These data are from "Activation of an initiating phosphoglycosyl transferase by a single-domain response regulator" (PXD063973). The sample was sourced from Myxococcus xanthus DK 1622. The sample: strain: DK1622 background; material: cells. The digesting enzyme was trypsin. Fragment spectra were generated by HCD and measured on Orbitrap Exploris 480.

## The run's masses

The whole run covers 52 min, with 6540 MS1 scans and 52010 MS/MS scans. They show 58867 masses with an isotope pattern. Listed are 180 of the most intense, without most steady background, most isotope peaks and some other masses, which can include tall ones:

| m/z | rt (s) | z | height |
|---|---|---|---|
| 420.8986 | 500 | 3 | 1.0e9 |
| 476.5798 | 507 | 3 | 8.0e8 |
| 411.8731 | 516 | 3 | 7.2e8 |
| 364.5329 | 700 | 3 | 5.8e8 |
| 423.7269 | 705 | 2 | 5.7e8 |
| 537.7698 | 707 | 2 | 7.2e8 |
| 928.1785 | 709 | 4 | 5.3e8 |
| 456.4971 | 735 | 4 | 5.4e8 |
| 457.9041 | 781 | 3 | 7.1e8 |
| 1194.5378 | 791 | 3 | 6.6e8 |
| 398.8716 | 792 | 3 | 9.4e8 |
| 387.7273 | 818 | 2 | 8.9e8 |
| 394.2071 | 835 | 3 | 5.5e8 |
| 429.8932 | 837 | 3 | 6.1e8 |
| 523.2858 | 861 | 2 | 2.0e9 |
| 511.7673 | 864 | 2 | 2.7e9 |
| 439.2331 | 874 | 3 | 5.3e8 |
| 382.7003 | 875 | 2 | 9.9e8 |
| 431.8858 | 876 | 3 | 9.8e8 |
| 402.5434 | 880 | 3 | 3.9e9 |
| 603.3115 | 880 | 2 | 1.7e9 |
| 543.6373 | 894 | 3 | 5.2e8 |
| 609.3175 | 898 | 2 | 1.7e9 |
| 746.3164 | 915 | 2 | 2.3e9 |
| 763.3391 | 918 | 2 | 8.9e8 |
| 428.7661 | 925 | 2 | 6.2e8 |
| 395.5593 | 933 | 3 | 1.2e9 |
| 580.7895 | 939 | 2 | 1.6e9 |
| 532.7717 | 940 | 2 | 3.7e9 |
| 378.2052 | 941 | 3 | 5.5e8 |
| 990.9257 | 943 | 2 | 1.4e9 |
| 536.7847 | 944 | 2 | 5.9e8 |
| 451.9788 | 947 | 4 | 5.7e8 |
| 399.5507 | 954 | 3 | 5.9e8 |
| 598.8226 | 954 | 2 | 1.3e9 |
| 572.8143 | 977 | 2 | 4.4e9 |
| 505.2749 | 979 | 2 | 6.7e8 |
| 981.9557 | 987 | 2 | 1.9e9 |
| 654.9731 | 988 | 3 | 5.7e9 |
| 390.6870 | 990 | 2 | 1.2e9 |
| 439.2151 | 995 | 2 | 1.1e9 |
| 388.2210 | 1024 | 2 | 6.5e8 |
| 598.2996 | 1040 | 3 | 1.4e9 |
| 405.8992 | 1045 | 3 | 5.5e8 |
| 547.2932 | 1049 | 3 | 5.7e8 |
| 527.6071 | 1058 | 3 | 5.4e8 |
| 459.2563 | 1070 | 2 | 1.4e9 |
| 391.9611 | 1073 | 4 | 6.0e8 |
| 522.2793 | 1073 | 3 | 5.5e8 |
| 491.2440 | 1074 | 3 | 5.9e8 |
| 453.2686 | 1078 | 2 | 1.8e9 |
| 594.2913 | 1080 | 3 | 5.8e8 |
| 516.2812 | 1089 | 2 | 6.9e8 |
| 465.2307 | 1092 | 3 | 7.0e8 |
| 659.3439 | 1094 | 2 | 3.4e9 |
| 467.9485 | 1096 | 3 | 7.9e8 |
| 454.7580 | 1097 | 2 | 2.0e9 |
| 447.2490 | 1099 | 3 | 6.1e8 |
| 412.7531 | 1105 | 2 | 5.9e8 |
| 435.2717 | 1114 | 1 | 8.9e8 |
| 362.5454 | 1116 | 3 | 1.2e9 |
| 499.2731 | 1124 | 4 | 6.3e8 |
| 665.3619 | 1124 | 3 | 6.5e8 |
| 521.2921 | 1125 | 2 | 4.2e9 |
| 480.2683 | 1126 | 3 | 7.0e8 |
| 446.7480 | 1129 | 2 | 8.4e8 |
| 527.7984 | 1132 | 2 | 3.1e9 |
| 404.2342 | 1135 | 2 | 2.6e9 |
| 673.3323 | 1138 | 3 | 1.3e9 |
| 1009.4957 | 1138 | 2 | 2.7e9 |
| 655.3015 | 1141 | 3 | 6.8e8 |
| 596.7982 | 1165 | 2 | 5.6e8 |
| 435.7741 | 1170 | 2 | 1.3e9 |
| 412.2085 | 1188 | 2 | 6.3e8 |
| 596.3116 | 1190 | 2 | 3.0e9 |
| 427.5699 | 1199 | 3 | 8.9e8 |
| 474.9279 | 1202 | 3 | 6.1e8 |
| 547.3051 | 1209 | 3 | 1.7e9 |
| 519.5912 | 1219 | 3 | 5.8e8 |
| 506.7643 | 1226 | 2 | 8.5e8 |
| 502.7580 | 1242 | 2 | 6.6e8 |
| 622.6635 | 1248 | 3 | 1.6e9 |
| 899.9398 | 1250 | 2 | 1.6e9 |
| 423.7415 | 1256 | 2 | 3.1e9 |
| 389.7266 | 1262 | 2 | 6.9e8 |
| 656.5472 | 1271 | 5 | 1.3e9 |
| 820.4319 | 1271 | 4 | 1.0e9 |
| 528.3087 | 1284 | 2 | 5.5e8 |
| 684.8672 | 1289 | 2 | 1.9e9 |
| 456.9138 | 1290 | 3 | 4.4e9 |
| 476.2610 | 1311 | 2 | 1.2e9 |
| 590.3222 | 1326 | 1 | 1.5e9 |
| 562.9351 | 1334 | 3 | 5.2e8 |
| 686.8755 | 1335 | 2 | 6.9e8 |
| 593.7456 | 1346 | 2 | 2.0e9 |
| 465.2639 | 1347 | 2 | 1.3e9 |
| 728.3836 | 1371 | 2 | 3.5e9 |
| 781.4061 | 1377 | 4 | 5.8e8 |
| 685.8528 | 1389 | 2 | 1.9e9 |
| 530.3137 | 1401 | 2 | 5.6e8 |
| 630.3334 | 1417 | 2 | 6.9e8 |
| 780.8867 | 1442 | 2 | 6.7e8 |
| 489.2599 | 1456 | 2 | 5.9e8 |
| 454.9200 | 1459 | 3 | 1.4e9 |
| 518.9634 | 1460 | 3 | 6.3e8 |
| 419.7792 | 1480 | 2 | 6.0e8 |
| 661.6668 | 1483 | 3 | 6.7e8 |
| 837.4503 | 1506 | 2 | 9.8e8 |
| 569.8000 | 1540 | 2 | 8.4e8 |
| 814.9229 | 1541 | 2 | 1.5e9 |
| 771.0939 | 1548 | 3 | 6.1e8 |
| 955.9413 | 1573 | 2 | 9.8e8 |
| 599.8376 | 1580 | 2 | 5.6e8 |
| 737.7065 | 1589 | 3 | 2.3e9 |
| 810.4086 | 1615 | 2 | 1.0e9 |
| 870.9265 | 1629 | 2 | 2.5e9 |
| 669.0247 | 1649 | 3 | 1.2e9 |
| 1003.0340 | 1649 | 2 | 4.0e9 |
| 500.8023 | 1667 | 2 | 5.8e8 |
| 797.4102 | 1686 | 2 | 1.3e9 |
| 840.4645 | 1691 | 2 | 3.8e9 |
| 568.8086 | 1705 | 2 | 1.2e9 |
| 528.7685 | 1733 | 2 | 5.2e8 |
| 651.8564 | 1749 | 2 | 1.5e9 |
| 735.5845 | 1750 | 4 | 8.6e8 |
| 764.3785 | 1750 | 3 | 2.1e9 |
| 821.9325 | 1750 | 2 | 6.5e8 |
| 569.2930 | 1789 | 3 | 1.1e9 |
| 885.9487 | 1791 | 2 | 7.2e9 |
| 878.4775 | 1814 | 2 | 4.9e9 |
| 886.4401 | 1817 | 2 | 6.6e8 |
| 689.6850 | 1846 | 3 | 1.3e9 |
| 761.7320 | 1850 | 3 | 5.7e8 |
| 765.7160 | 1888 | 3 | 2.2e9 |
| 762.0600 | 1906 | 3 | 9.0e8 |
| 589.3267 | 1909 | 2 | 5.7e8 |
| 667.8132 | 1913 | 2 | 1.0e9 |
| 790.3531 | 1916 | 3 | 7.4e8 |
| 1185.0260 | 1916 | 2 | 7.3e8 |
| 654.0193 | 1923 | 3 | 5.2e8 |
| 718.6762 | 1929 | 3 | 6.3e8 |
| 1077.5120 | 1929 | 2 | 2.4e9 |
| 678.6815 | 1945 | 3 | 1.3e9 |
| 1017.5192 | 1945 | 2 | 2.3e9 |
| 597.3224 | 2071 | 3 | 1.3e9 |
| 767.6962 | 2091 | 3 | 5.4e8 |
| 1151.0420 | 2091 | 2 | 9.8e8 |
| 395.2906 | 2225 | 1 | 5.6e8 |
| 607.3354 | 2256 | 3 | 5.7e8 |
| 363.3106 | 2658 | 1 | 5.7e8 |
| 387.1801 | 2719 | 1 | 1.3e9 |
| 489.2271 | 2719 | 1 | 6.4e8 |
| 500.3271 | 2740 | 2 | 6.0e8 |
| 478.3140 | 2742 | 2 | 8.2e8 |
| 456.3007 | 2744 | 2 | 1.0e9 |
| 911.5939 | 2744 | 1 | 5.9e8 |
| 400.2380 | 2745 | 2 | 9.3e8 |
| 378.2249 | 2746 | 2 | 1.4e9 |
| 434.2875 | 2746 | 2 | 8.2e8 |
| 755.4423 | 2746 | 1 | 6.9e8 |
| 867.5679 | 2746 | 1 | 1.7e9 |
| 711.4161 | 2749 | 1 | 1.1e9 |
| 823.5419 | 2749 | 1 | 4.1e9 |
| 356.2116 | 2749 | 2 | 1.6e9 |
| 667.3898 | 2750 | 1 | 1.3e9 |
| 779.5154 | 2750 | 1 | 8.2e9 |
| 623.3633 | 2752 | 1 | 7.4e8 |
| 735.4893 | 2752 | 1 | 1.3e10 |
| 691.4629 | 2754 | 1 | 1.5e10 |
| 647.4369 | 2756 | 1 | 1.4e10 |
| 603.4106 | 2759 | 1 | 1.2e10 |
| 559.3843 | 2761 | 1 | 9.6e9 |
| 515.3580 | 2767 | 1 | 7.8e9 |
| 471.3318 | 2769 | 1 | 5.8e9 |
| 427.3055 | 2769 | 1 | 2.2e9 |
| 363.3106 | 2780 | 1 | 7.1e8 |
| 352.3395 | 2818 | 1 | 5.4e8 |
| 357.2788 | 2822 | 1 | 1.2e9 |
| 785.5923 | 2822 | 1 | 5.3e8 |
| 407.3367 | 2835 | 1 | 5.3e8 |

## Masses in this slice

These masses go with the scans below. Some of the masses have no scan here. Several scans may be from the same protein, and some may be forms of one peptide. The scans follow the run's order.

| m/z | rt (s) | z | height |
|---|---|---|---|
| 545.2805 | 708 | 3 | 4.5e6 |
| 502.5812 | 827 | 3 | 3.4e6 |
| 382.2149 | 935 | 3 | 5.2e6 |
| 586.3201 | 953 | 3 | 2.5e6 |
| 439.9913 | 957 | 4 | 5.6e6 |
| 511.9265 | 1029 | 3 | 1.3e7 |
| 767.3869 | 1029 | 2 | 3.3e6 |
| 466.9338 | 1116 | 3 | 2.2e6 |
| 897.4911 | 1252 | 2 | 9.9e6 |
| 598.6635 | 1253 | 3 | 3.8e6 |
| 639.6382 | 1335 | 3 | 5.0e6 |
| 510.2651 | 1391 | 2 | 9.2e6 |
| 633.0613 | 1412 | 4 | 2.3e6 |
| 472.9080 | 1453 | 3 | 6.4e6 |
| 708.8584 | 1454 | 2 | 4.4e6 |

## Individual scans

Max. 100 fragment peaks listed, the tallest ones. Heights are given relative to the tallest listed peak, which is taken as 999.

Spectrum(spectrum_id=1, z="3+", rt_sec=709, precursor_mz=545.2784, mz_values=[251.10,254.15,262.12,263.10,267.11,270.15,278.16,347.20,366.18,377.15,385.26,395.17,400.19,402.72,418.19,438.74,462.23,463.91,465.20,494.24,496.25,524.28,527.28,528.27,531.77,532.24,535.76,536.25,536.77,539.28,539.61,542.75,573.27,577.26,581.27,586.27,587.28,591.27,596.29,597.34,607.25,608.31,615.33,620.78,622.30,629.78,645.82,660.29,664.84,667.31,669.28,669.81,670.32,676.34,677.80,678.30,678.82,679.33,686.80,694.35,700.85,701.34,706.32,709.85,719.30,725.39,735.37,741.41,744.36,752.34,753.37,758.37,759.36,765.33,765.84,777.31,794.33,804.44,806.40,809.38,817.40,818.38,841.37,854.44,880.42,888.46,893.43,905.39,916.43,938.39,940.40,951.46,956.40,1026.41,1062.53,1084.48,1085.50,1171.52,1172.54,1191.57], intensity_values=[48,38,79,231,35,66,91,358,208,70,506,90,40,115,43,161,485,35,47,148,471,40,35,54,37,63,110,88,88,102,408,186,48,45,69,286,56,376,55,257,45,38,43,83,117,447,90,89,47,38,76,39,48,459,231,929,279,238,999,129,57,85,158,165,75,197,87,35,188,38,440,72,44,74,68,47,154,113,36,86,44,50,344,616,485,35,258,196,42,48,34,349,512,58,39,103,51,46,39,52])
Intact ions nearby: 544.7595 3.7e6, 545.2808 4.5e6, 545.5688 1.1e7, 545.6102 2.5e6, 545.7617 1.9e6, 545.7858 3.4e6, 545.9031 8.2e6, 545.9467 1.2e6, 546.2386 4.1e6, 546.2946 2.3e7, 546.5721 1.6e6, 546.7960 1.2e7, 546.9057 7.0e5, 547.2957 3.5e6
Fragment ions: 278.16: y2, 438.74: y7++, 1062.53: y9, 531.77: y9++, 1191.57: y10, 596.29: y10++, 645.82: y11++, 709.85: y12++, 753.37: y13++, 758.37: b7, 1172.54: b10, 622.30: b11++, 744.36: b13++, 587.28: y10-H2O++, 700.85: y12-H2O++, 701.34: y12-NH3++, 670.32: b12-NH3++, 735.37: b13-H2O++, 539.28: prec-H2O+++, 539.61: prec-NH3+++
Peptide: KSQVEGEEREALMK
Confidence in the match: 0.99
Protein: Trigger factor (tig, Q1DAT1)
Likely co-fragmented peptide: DFNSSKDYSEDTAR (3+, m/z 545.57): 263.10: b2, 347.20: y3, 377.15: b3, 462.23: y4, 591.27: y5, 794.33: b7, 841.37: y7, 956.40: y8

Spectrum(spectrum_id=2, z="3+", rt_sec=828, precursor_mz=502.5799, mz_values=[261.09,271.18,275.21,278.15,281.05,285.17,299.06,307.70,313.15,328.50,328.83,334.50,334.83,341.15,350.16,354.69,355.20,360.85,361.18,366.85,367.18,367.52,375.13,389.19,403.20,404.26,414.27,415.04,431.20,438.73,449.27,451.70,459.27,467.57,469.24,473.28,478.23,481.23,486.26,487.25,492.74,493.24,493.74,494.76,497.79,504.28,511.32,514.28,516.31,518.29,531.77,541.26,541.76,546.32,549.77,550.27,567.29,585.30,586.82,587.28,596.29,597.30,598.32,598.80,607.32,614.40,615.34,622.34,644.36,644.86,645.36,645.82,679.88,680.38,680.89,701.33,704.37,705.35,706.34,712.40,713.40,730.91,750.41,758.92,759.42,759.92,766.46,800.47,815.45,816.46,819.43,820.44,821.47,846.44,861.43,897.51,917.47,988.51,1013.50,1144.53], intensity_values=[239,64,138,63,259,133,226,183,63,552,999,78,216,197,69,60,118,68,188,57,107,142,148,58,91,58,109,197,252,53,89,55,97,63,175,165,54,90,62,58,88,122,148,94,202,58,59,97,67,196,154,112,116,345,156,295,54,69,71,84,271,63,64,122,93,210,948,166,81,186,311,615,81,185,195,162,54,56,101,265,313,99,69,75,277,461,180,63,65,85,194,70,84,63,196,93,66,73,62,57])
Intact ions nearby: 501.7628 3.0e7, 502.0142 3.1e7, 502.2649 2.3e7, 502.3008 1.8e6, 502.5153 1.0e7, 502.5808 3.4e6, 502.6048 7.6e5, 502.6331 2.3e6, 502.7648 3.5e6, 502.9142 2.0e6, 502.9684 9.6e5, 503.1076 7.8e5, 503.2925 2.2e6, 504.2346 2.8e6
Compared with scan 1, the neutral mass is about 128.10 Da lighter. Recurring here: that scan's y2, y7++, y9++, y10++ and y11++.
Fragment ions: 278.15: y2, 438.73: y7++, 531.77: y9++, 596.29: y10++, 645.82: y11++, 587.28: y10-H2O++, 701.33: y12-NH3++
Peptide: SQVEGEEREALMK
Confidence in the match: 0.90
Protein: Trigger factor (tig, Q1DAT1)
Likely co-fragmented peptide: MENLGTAGARPPPPPGGEKK (4+, m/z 501.76): 261.09: b2, 275.21: y2, 375.13: b3, 518.29: y5, 615.34: y6, 712.40: y7

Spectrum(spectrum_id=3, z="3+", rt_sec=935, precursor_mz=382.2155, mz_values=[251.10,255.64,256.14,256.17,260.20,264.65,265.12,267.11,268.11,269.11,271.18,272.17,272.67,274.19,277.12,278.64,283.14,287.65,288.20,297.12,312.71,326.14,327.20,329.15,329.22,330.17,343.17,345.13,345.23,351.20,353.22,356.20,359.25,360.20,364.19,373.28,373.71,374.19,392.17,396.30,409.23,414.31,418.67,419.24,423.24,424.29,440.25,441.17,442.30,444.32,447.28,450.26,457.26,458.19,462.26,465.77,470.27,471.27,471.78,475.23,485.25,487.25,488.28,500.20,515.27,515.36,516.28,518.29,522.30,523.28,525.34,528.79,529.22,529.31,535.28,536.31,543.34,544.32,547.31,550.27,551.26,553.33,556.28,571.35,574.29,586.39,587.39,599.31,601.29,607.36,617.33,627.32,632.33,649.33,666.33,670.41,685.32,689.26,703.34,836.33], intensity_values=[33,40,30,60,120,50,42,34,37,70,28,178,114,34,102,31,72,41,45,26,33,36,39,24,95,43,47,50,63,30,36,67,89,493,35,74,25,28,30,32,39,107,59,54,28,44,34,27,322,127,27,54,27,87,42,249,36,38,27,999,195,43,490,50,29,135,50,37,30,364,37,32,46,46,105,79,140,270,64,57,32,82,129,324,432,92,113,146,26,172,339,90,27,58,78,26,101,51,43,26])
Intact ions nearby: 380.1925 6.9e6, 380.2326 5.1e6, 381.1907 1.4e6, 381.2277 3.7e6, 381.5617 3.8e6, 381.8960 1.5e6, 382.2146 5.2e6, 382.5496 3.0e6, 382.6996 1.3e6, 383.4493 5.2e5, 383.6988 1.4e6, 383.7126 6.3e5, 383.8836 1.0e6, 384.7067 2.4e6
Fragment ions: 360.20: y3, 475.23: y4, 574.29: y5, 287.65: y5++, 703.34: y6, 329.22: b3, 442.30: b4, 571.35: b5, 670.41: b6, 343.17: y3-NH3, 556.28: y5-H2O, 278.64: y5-H2O++, 685.32: y6-H2O, 424.29: b4-H2O, 553.33: b5-H2O, 414.31: a4, 329.15: int. VDN, 330.17: int. SIE, 458.19: int. EVDN
Peptide: KLSIEVDNAR
Confidence in the match: 0.98
Protein: Trigger factor (tig, Q1DAT1)
Likely co-fragmented peptide: ARQEAAAALLK (3+, m/z 381.23): 260.20: y2, 356.20: b3, 373.28: y3, 444.32: y4, 485.25: b4, 515.36: y5, 586.39: y6, 627.32: b6

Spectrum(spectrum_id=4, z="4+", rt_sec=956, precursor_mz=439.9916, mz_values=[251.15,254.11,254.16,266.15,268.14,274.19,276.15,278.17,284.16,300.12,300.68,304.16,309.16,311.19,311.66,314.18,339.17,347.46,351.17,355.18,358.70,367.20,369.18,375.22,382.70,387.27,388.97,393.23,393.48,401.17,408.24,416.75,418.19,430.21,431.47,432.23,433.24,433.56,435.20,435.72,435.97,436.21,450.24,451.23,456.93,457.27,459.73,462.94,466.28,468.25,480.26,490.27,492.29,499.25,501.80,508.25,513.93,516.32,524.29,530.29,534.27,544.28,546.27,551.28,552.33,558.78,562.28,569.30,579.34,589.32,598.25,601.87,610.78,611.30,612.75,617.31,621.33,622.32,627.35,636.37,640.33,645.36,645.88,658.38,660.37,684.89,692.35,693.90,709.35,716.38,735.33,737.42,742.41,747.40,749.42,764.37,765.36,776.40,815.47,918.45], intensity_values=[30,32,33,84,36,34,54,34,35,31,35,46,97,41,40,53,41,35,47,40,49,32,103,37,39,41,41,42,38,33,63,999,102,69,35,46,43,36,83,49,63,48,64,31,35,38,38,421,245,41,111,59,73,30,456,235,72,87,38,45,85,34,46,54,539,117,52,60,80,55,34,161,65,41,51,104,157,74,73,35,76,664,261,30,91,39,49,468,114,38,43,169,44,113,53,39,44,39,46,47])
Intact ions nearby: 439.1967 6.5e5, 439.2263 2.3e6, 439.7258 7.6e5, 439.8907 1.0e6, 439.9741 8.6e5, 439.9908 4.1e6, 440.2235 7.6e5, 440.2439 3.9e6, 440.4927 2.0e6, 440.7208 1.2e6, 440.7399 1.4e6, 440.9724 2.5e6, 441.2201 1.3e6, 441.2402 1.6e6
Fragment ions: 274.19: y2, 579.34: y5, 416.75: y7++, 278.17: y7+++, 466.28: y8++, 311.19: y8+++, 501.80: y9++, 552.33: y10++, 601.87: y11++, 693.90: y13++, 462.94: y13+++, 737.42: y14++, 524.29: y15+++, 393.48: y15++++, 815.47: y7-NH3, 408.24: y7-NH3++, 636.37: y12-H2O++, 684.89: y13-H2O++, 254.16: int. PR, 266.15: int. PSV-H2O, 284.16: int. PSV, 369.18: int. PSPS, 468.25: int. PSPSV, 658.38: int. PRPHAV
Peptide: DAPSPSVTAVPRPHAVR
Confidence in the match: 0.99
Protein: PCI domain-containing protein (MXAN_1622, Q1DBU9)

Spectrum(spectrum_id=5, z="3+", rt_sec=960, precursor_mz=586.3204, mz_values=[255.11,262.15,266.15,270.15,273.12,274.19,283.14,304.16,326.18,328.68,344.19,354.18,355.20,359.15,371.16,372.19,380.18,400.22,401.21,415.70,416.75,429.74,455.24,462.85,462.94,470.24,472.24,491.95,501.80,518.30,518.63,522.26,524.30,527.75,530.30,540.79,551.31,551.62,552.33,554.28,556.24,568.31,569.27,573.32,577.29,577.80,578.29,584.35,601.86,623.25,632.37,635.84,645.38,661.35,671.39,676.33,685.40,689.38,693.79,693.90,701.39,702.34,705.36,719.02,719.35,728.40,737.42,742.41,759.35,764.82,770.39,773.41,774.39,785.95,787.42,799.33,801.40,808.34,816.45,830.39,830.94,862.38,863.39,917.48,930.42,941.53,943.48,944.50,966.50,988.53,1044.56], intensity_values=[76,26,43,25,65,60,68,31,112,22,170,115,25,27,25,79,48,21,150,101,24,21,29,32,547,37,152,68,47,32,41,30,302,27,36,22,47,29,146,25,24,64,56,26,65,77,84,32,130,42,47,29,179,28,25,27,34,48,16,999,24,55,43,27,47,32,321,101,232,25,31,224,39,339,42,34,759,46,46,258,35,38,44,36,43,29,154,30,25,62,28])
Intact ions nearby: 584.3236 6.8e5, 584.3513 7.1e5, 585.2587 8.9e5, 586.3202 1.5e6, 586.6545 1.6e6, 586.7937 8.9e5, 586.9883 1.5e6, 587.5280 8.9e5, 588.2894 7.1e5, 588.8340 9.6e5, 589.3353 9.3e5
The same neutral mass as scan 4, in a different charge state and at about the same time. The peaks in common include that scan's y2, y7++, y9++, y10++, y11++, y13++, y14++ and y15+++.
Fragment ions: 274.19: y2, 416.75: y7++, 501.80: y9++, 552.33: y10++, 601.86: y11++, 645.38: y12++, 693.90: y13++, 737.42: y14++, 491.95: y14+++, 785.95: y15++, 524.30: y15+++, 371.16: b4, 685.40: y13-NH3++
Peptide: DAPSPSVTAVPRPHAVR
Confidence in the match: 0.99
Protein: PCI domain-containing protein (MXAN_1622, Q1DBU9)

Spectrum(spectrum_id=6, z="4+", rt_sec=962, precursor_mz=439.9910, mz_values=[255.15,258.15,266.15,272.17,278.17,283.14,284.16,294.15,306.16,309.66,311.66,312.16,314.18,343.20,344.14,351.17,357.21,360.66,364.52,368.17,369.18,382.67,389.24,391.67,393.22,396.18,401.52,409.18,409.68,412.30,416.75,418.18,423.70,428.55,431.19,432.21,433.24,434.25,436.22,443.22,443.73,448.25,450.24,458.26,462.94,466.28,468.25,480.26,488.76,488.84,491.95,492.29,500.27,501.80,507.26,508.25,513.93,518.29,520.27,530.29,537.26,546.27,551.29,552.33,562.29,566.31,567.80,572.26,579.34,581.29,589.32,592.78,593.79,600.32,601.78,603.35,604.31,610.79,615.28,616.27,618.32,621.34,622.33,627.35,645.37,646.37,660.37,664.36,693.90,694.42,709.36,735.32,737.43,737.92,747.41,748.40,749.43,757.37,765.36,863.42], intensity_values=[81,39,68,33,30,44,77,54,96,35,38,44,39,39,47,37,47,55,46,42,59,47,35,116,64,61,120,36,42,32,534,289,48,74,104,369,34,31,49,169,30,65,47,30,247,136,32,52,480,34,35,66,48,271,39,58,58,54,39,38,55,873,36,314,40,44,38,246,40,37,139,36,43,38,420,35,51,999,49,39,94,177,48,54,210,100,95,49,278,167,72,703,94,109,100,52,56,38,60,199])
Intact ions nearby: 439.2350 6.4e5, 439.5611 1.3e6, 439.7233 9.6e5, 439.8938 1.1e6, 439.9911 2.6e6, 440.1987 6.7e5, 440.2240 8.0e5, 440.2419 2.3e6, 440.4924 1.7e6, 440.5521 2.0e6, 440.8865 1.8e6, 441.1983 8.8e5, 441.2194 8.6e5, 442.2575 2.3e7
The same precursor as scan 4 and at about the same time. The peaks in common include scan 4's y7++, y7+++, y8++, y9++, y10++, y13++, y13+++ and y14++.
Fragment ions: 579.34: y5, 416.75: y7++, 278.17: y7+++, 466.28: y8++, 501.80: y9++, 552.33: y10++, 645.37: y12++, 693.90: y13++, 462.94: y13+++, 737.43: y14++, 491.95: y14+++, 581.29: b12-NH3++, 737.92: y14++ 13C
Peptide: DAPSPSVTAVPRPHAVR
Confidence in the match: 0.99
Protein: PCI domain-containing protein (MXAN_1622, Q1DBU9)

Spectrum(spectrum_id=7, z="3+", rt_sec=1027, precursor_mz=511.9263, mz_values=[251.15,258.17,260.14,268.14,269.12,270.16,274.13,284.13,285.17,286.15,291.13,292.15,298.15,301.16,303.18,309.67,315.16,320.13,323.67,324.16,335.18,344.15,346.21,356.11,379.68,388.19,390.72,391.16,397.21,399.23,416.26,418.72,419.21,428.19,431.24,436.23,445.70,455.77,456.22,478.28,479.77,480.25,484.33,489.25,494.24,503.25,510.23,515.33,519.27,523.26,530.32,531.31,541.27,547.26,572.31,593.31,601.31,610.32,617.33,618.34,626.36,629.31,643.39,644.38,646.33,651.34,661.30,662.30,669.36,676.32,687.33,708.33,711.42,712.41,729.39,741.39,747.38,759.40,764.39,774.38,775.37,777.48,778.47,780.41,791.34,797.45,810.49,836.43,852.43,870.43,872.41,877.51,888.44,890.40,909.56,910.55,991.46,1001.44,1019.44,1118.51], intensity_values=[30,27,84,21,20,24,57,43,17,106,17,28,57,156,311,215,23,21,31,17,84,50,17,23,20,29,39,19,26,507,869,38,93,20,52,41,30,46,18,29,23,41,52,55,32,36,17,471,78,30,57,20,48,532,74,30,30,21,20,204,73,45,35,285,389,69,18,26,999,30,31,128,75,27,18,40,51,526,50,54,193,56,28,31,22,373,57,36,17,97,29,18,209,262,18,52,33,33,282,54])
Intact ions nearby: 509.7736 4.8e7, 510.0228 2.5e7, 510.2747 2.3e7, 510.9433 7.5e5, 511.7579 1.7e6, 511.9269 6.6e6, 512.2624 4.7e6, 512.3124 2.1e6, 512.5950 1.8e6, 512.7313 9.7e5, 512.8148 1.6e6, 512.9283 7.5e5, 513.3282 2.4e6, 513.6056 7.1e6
Fragment ions: 303.18: y2, 416.26: y3, 515.33: y4, 258.17: y4++, 644.38: y5, 759.40: y6, 888.44: y7, 419.21: b3, 547.26: b4, 274.13: b4++, 646.33: b5, 323.67: b5++, 775.37: b6, 388.19: b6++, 890.40: b7, 445.70: b7++, 1019.44: b8, 510.23: b8++, 1118.51: b9, 285.17: y2-H2O, 286.15: y2-NH3, 399.23: y3-NH3, 626.36: y5-H2O, 741.39: y6-H2O, 870.43: y7-H2O, 629.31: b5-NH3, 315.16: b5-NH3++, 379.68: b6-NH3++, 1001.44: b8-H2O, 519.27: a4, 618.34: a5, 747.38: a6, 344.15: int. VED
Peptide: FRDQVEDEVIQR
Confidence in the match: 0.99
Protein: Trigger factor (tig, Q1DAT1)

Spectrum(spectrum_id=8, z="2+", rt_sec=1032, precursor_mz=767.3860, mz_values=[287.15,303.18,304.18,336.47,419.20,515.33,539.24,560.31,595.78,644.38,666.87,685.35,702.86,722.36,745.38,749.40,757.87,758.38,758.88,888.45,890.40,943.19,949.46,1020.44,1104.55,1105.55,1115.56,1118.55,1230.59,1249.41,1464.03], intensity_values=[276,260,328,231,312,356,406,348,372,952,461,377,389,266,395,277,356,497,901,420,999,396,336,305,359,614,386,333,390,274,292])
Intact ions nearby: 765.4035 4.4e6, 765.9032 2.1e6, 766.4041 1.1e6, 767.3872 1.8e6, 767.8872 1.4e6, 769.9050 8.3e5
Same neutral mass as scan 7, at another charge and at about the same time. Recurring here: scan 7's b3, b7, y2, y4, y5 and y7.
Fragment ions: 303.18: y2, 515.33: y4, 644.38: y5, 888.45: y7, 1115.56: y9, 1230.59: y10, 304.18: b2, 419.20: b3, 890.40: b7, 685.35: y11-NH3++, 287.15: b2-NH3, 758.38: prec-H2O++, 758.88: prec-NH3++
Peptide: FRDQVEDEVIQR
Confidence in the match: 0.99
Protein: Trigger factor (tig, Q1DAT1)

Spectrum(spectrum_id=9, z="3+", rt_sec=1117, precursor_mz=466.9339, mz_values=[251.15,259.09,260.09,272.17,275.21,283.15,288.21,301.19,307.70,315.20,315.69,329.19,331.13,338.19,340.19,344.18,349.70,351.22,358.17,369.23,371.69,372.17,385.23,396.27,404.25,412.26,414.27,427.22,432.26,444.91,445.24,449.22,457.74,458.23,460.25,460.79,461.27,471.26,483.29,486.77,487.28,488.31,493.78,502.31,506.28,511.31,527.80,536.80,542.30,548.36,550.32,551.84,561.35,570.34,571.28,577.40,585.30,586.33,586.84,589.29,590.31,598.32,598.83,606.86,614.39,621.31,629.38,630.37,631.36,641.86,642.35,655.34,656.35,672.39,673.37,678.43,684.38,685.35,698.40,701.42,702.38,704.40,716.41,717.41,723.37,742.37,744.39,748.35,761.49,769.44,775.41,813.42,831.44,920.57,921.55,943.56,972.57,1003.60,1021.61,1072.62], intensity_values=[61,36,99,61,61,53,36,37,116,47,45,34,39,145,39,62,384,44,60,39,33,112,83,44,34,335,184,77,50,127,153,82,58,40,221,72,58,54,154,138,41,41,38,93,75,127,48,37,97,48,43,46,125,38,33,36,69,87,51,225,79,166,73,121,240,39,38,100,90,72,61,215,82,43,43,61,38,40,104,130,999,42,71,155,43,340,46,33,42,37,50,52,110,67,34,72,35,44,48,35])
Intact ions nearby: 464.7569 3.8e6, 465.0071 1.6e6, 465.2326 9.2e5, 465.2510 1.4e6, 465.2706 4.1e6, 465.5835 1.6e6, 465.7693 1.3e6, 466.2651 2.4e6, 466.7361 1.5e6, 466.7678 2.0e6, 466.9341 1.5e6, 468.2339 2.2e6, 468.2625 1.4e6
Fragment ions: 275.21: y2, 404.25: y3, 614.39: y5, 307.70: y5++, 701.42: y6, 351.22: y6++, 943.56: y8, 536.80: y9++, 586.33: y10++, 585.30: b5, 527.80: y9-H2O++
Peptide: VQVEELSPIEKK
Confidence in the match: 0.90
Protein: Trigger factor (tig, Q1DAT1)

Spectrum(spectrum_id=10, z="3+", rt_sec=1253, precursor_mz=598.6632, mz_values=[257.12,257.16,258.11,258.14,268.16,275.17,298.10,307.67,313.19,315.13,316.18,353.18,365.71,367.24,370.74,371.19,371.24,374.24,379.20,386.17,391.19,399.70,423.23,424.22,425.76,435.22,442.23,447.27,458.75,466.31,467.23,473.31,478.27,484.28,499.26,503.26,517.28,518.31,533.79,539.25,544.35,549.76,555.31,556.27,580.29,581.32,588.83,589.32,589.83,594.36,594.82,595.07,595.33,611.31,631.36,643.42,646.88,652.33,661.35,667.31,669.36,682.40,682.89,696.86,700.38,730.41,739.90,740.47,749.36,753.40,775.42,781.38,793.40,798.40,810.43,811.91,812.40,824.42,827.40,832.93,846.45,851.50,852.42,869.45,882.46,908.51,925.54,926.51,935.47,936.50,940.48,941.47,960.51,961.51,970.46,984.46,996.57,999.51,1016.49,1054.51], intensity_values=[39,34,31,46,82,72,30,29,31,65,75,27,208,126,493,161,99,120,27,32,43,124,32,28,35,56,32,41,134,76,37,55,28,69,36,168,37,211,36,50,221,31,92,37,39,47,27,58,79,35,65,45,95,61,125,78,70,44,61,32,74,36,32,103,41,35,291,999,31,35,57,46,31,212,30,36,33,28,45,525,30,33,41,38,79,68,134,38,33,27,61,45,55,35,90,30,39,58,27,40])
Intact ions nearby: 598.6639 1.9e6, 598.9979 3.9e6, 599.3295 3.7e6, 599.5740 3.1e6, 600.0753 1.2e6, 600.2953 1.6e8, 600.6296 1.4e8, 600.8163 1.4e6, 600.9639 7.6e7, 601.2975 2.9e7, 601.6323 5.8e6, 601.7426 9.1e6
Fragment ions: 275.17: y2, 374.24: y3, 473.31: y4, 544.35: y5, 643.42: y6, 740.47: y7, 370.74: y7++, 925.54: y9, 996.57: y10, 371.19: b3, 484.28: b4, 555.31: b5, 669.36: b6, 798.40: b7, 869.45: b8, 1054.51: b10, 257.16: y2-H2O, 258.14: y2-NH3, 851.50: y8-NH3, 908.51: y9-NH3, 353.18: b3-H2O, 652.33: b6-NH3, 781.38: b7-NH3, 852.42: b8-NH3, 257.12: int. AGQ, 258.11: int. EAG, 268.16: int. PVA, 313.19: int. QLA, 315.13: int. ANE, 367.24: int. PVAV, 386.17: int. ANEA, 442.23: int. EQLA, 466.31: int. PVAVV, 594.36: int. PVAVVQ
Peptide: IEQLANEAGQPVAVVQK
Confidence in the match: 0.99
Protein: Trigger factor (tig, Q1DAT1)

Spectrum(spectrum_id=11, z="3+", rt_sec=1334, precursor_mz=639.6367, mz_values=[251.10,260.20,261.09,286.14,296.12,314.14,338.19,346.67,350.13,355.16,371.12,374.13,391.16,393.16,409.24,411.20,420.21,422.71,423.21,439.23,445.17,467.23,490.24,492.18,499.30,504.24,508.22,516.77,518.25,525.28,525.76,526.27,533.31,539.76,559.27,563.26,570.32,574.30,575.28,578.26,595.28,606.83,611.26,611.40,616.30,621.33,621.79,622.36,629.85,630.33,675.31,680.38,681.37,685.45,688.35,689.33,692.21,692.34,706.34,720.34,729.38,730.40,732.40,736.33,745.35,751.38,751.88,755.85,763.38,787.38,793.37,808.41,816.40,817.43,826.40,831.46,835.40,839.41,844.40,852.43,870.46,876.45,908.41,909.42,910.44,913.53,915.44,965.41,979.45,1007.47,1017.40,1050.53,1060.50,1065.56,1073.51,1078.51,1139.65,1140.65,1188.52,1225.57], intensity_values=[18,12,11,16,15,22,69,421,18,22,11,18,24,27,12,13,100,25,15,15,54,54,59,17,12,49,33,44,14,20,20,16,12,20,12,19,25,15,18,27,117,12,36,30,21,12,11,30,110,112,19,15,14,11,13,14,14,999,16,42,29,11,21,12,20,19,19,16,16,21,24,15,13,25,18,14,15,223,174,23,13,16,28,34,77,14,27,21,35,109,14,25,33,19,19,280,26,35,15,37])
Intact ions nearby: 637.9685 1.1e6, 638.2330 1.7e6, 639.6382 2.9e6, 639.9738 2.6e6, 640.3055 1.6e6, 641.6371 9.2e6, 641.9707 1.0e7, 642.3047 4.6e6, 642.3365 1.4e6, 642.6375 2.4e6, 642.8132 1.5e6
Fragment ions: 338.19: y2, 467.23: y3, 595.28: y4, 692.34: y5, 346.67: y5++, 839.41: y6, 420.21: y6++, 910.44: y7, 1073.51: y8, 1188.52: y9, 816.40: y13++, 909.42: y15++, 286.14: b3, 616.30: b6, 729.38: b7, 844.40: b8, 422.71: b8++, 1007.47: b9, 504.24: b9++, 1078.51: b10, 539.76: b10++, 1225.57: b11, 578.26: y4-NH3, 675.31: y5-NH3, 411.20: y6-H2O++, 355.16: b4-H2O, 826.40: b8-H2O, 1060.50: b10-H2O, 350.13: int. DYA
Peptide: VGESKDIDYAFPQEYR
Confidence in the match: 0.99
Protein: Trigger factor (tig, Q1DAT1)

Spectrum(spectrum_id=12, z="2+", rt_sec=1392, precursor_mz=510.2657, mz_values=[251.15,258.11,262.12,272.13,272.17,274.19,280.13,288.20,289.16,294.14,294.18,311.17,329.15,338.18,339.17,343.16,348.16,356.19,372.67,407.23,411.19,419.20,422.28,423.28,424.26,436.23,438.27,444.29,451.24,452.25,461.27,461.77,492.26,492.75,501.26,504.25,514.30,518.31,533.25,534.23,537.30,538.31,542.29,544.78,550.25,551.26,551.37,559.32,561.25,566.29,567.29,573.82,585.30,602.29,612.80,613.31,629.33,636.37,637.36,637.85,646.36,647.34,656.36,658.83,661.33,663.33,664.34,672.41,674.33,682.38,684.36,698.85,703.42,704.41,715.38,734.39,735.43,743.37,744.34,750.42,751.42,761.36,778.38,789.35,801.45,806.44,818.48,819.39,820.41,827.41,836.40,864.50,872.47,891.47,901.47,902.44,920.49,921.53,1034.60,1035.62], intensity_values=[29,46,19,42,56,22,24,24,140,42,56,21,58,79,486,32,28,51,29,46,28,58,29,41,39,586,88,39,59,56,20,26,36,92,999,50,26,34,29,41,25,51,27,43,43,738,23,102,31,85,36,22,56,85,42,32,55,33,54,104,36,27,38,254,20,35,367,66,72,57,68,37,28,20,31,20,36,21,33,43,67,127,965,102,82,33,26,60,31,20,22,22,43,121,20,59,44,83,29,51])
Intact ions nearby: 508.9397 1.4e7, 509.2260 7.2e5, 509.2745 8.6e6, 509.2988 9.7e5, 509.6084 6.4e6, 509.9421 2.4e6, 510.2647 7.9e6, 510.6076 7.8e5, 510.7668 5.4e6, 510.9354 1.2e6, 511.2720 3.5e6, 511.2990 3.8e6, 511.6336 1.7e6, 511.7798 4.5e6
Fragment ions: 289.16: y2, 436.23: y3, 551.26: y4, 664.34: y5, 778.38: y6, 891.47: y7, 356.19: b3, 272.13: y2-NH3, 419.20: y3-NH3, 533.25: y4-H2O, 534.23: y4-NH3, 761.36: y6-NH3, 338.18: b3-H2O, 339.17: b3-NH3, 452.25: b4-NH3, 566.29: b5-H2O, 827.41: b7-H2O, 501.26: prec-H2O++, 262.12: int. FN, 343.16: int. NLD
Peptide: QLNLDFNR
Confidence in the match: 0.99
Protein: Trigger factor (tig, Q1DAT1)

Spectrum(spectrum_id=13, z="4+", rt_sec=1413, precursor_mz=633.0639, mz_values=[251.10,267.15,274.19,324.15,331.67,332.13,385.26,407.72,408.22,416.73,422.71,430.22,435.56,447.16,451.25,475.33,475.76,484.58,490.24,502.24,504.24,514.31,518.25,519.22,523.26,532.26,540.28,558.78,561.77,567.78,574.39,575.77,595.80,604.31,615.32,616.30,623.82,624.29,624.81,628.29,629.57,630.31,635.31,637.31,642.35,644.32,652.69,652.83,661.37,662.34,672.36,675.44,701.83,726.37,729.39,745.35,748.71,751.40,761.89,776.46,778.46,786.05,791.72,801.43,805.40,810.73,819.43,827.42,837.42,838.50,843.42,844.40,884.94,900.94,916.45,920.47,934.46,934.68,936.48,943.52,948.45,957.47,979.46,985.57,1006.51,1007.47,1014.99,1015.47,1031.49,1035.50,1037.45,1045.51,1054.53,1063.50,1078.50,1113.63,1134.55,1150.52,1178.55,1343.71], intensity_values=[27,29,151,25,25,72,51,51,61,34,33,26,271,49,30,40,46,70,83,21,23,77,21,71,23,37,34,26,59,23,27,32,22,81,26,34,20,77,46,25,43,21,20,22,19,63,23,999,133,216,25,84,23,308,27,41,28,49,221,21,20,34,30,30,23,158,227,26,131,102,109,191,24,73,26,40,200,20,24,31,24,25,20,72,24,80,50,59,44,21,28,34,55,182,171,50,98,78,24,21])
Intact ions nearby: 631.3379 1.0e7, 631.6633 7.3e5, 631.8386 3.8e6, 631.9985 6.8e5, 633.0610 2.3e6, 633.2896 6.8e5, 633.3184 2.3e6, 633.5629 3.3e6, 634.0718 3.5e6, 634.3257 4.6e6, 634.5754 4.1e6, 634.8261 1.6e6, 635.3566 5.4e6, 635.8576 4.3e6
Against scan 11, the neutral mass is about 612.34 Da heavier. The peaks in common include scan 11's b6, b7, b8, b8++, b9, b9++ and b10. Shifted by that mass, divided by the ion's charge: scan 11's y5++ to 652.83 (y10++ here), y6++ to 726.37 (y11++ here).
Fragment ions: 274.19: y2, 532.26: y4, 475.76: y7++, 540.28: y8++, 604.31: y9++, 652.83: y10++, 435.56: y10+++, 726.37: y11++, 484.58: y11+++, 761.89: y12++, 843.42: y13++, 900.94: y14++, 957.47: y15++, 1014.99: y16++, 748.71: y18+++, 791.72: y19+++, 810.73: y20+++, 616.30: b6, 729.39: b7, 844.40: b8, 422.71: b8++, 1007.47: b9, 504.24: b9++, 1078.50: b10, 595.80: y9-NH3++, 644.32: y10-NH3++, 948.45: y15-H2O++, 1178.55: y19-NH3++
Peptide: VGESKDIDYAFPQEYRVEEVR
Confidence in the match: 0.99
Protein: Trigger factor (tig, Q1DAT1)

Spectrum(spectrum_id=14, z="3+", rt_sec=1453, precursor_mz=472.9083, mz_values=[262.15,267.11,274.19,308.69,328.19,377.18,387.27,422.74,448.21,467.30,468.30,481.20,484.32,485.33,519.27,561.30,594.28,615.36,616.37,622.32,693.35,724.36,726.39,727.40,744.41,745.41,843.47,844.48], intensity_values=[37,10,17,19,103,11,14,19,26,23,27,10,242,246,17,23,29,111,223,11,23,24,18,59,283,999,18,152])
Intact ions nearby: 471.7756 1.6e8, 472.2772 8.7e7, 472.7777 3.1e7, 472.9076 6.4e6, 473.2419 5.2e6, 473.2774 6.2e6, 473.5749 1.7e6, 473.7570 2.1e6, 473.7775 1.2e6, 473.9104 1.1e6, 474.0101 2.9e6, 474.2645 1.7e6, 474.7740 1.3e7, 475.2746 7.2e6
Fragment ions: 262.15: y2, 377.18: y3, 448.21: y4, 561.30: y5, 724.36: y6, 267.11: b2, 481.20: b4, 594.28: b5, 693.35: b6
Peptide: HEVDLVYLADSR
Confidence in the match: 0.90
Protein: PCI domain-containing protein (MXAN_1622, Q1DBU9)
Likely co-fragmented peptide: VVEMPLVR (2+, m/z 471.78): 274.19: y2, 328.19: b3, 387.27: y3, 484.32: y4, 615.36: y5, 744.41: y6, 843.47: y7

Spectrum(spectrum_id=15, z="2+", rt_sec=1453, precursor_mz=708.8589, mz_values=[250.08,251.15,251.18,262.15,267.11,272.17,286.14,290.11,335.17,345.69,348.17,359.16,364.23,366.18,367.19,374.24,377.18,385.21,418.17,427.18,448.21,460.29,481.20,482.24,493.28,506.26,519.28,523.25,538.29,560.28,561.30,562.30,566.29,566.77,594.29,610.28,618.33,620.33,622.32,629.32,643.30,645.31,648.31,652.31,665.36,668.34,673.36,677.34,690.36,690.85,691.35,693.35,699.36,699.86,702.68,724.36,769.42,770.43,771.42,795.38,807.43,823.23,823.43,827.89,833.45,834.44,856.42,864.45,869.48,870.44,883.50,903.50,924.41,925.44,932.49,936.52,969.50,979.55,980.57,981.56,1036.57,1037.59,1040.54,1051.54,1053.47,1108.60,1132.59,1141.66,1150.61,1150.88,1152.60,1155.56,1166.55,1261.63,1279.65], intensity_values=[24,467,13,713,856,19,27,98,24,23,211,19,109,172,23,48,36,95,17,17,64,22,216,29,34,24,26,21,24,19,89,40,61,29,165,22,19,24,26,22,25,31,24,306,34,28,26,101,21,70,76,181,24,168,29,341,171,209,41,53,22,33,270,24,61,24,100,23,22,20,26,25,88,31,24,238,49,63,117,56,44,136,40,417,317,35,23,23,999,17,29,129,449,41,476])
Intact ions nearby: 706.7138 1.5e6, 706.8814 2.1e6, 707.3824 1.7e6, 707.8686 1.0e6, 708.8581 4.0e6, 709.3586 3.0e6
Same neutral mass as scan 14, at another charge and at about the same time. Recurring here: scan 14's b4, b5, b6, y2, y3, y4, y5 and y6.
Fragment ions: 262.15: y2, 377.18: y3, 448.21: y4, 561.30: y5, 724.36: y6, 823.43: y7, 936.52: y8, 1051.54: y9, 1150.61: y10, 1279.65: y11, 267.11: b2, 366.18: b3, 481.20: b4, 594.29: b5, 693.35: b6, 856.42: b7, 969.50: b8, 1040.54: b9, 1155.56: b10, 1132.59: y10-H2O, 1261.63: y11-H2O, 348.17: b3-H2O, 566.29: a5, 699.86: prec-H2O++
Peptide: HEVDLVYLADSR
Confidence in the match: 0.99
Protein: PCI domain-containing protein (MXAN_1622, Q1DBU9)

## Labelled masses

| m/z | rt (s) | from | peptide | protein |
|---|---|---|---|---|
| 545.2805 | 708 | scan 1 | KSQVEGEEREALMK | tig |
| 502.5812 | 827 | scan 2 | SQVEGEEREALMK | tig |
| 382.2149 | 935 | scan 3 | KLSIEVDNAR | tig |
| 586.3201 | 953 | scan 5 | DAPSPSVTAVPRPHAVR | PCI domain-containing protein (Q1DBU9) |
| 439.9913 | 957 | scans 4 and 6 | DAPSPSVTAVPRPHAVR | PCI domain-containing protein (Q1DBU9) |
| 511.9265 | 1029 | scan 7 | FRDQVEDEVIQR | tig |
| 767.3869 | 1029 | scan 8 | FRDQVEDEVIQR | tig |
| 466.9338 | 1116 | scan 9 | VQVEELSPIEKK | tig |
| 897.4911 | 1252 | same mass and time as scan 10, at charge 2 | IEQLANEAGQPVAVVQK | tig |
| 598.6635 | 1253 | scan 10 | IEQLANEAGQPVAVVQK | tig |
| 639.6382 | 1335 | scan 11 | VGESKDIDYAFPQEYR | tig |
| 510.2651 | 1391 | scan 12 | QLNLDFNR | tig |
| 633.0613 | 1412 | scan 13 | VGESKDIDYAFPQEYRVEEVR | tig |
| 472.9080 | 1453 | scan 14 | HEVDLVYLADSR | PCI domain-containing protein (Q1DBU9) |
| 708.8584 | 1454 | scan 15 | HEVDLVYLADSR | PCI domain-containing protein (Q1DBU9) |

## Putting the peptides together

- Scans 1, 2, 3, 7, 8, 9, 10, 11, 12 and 13: 9 peptides of Trigger factor (tig, Q1DAT1). These scans cover residues 3-23, 58-69, 209-229, 280-293, 332-339 and 378-394 of its 425 residues.
- Scans 4, 5, 6, 14 and 15: 2 peptides of PCI domain-containing protein (MXAN_1622, Q1DBU9). These scans cover residues 43-59 and 183-194 of its 242 residues.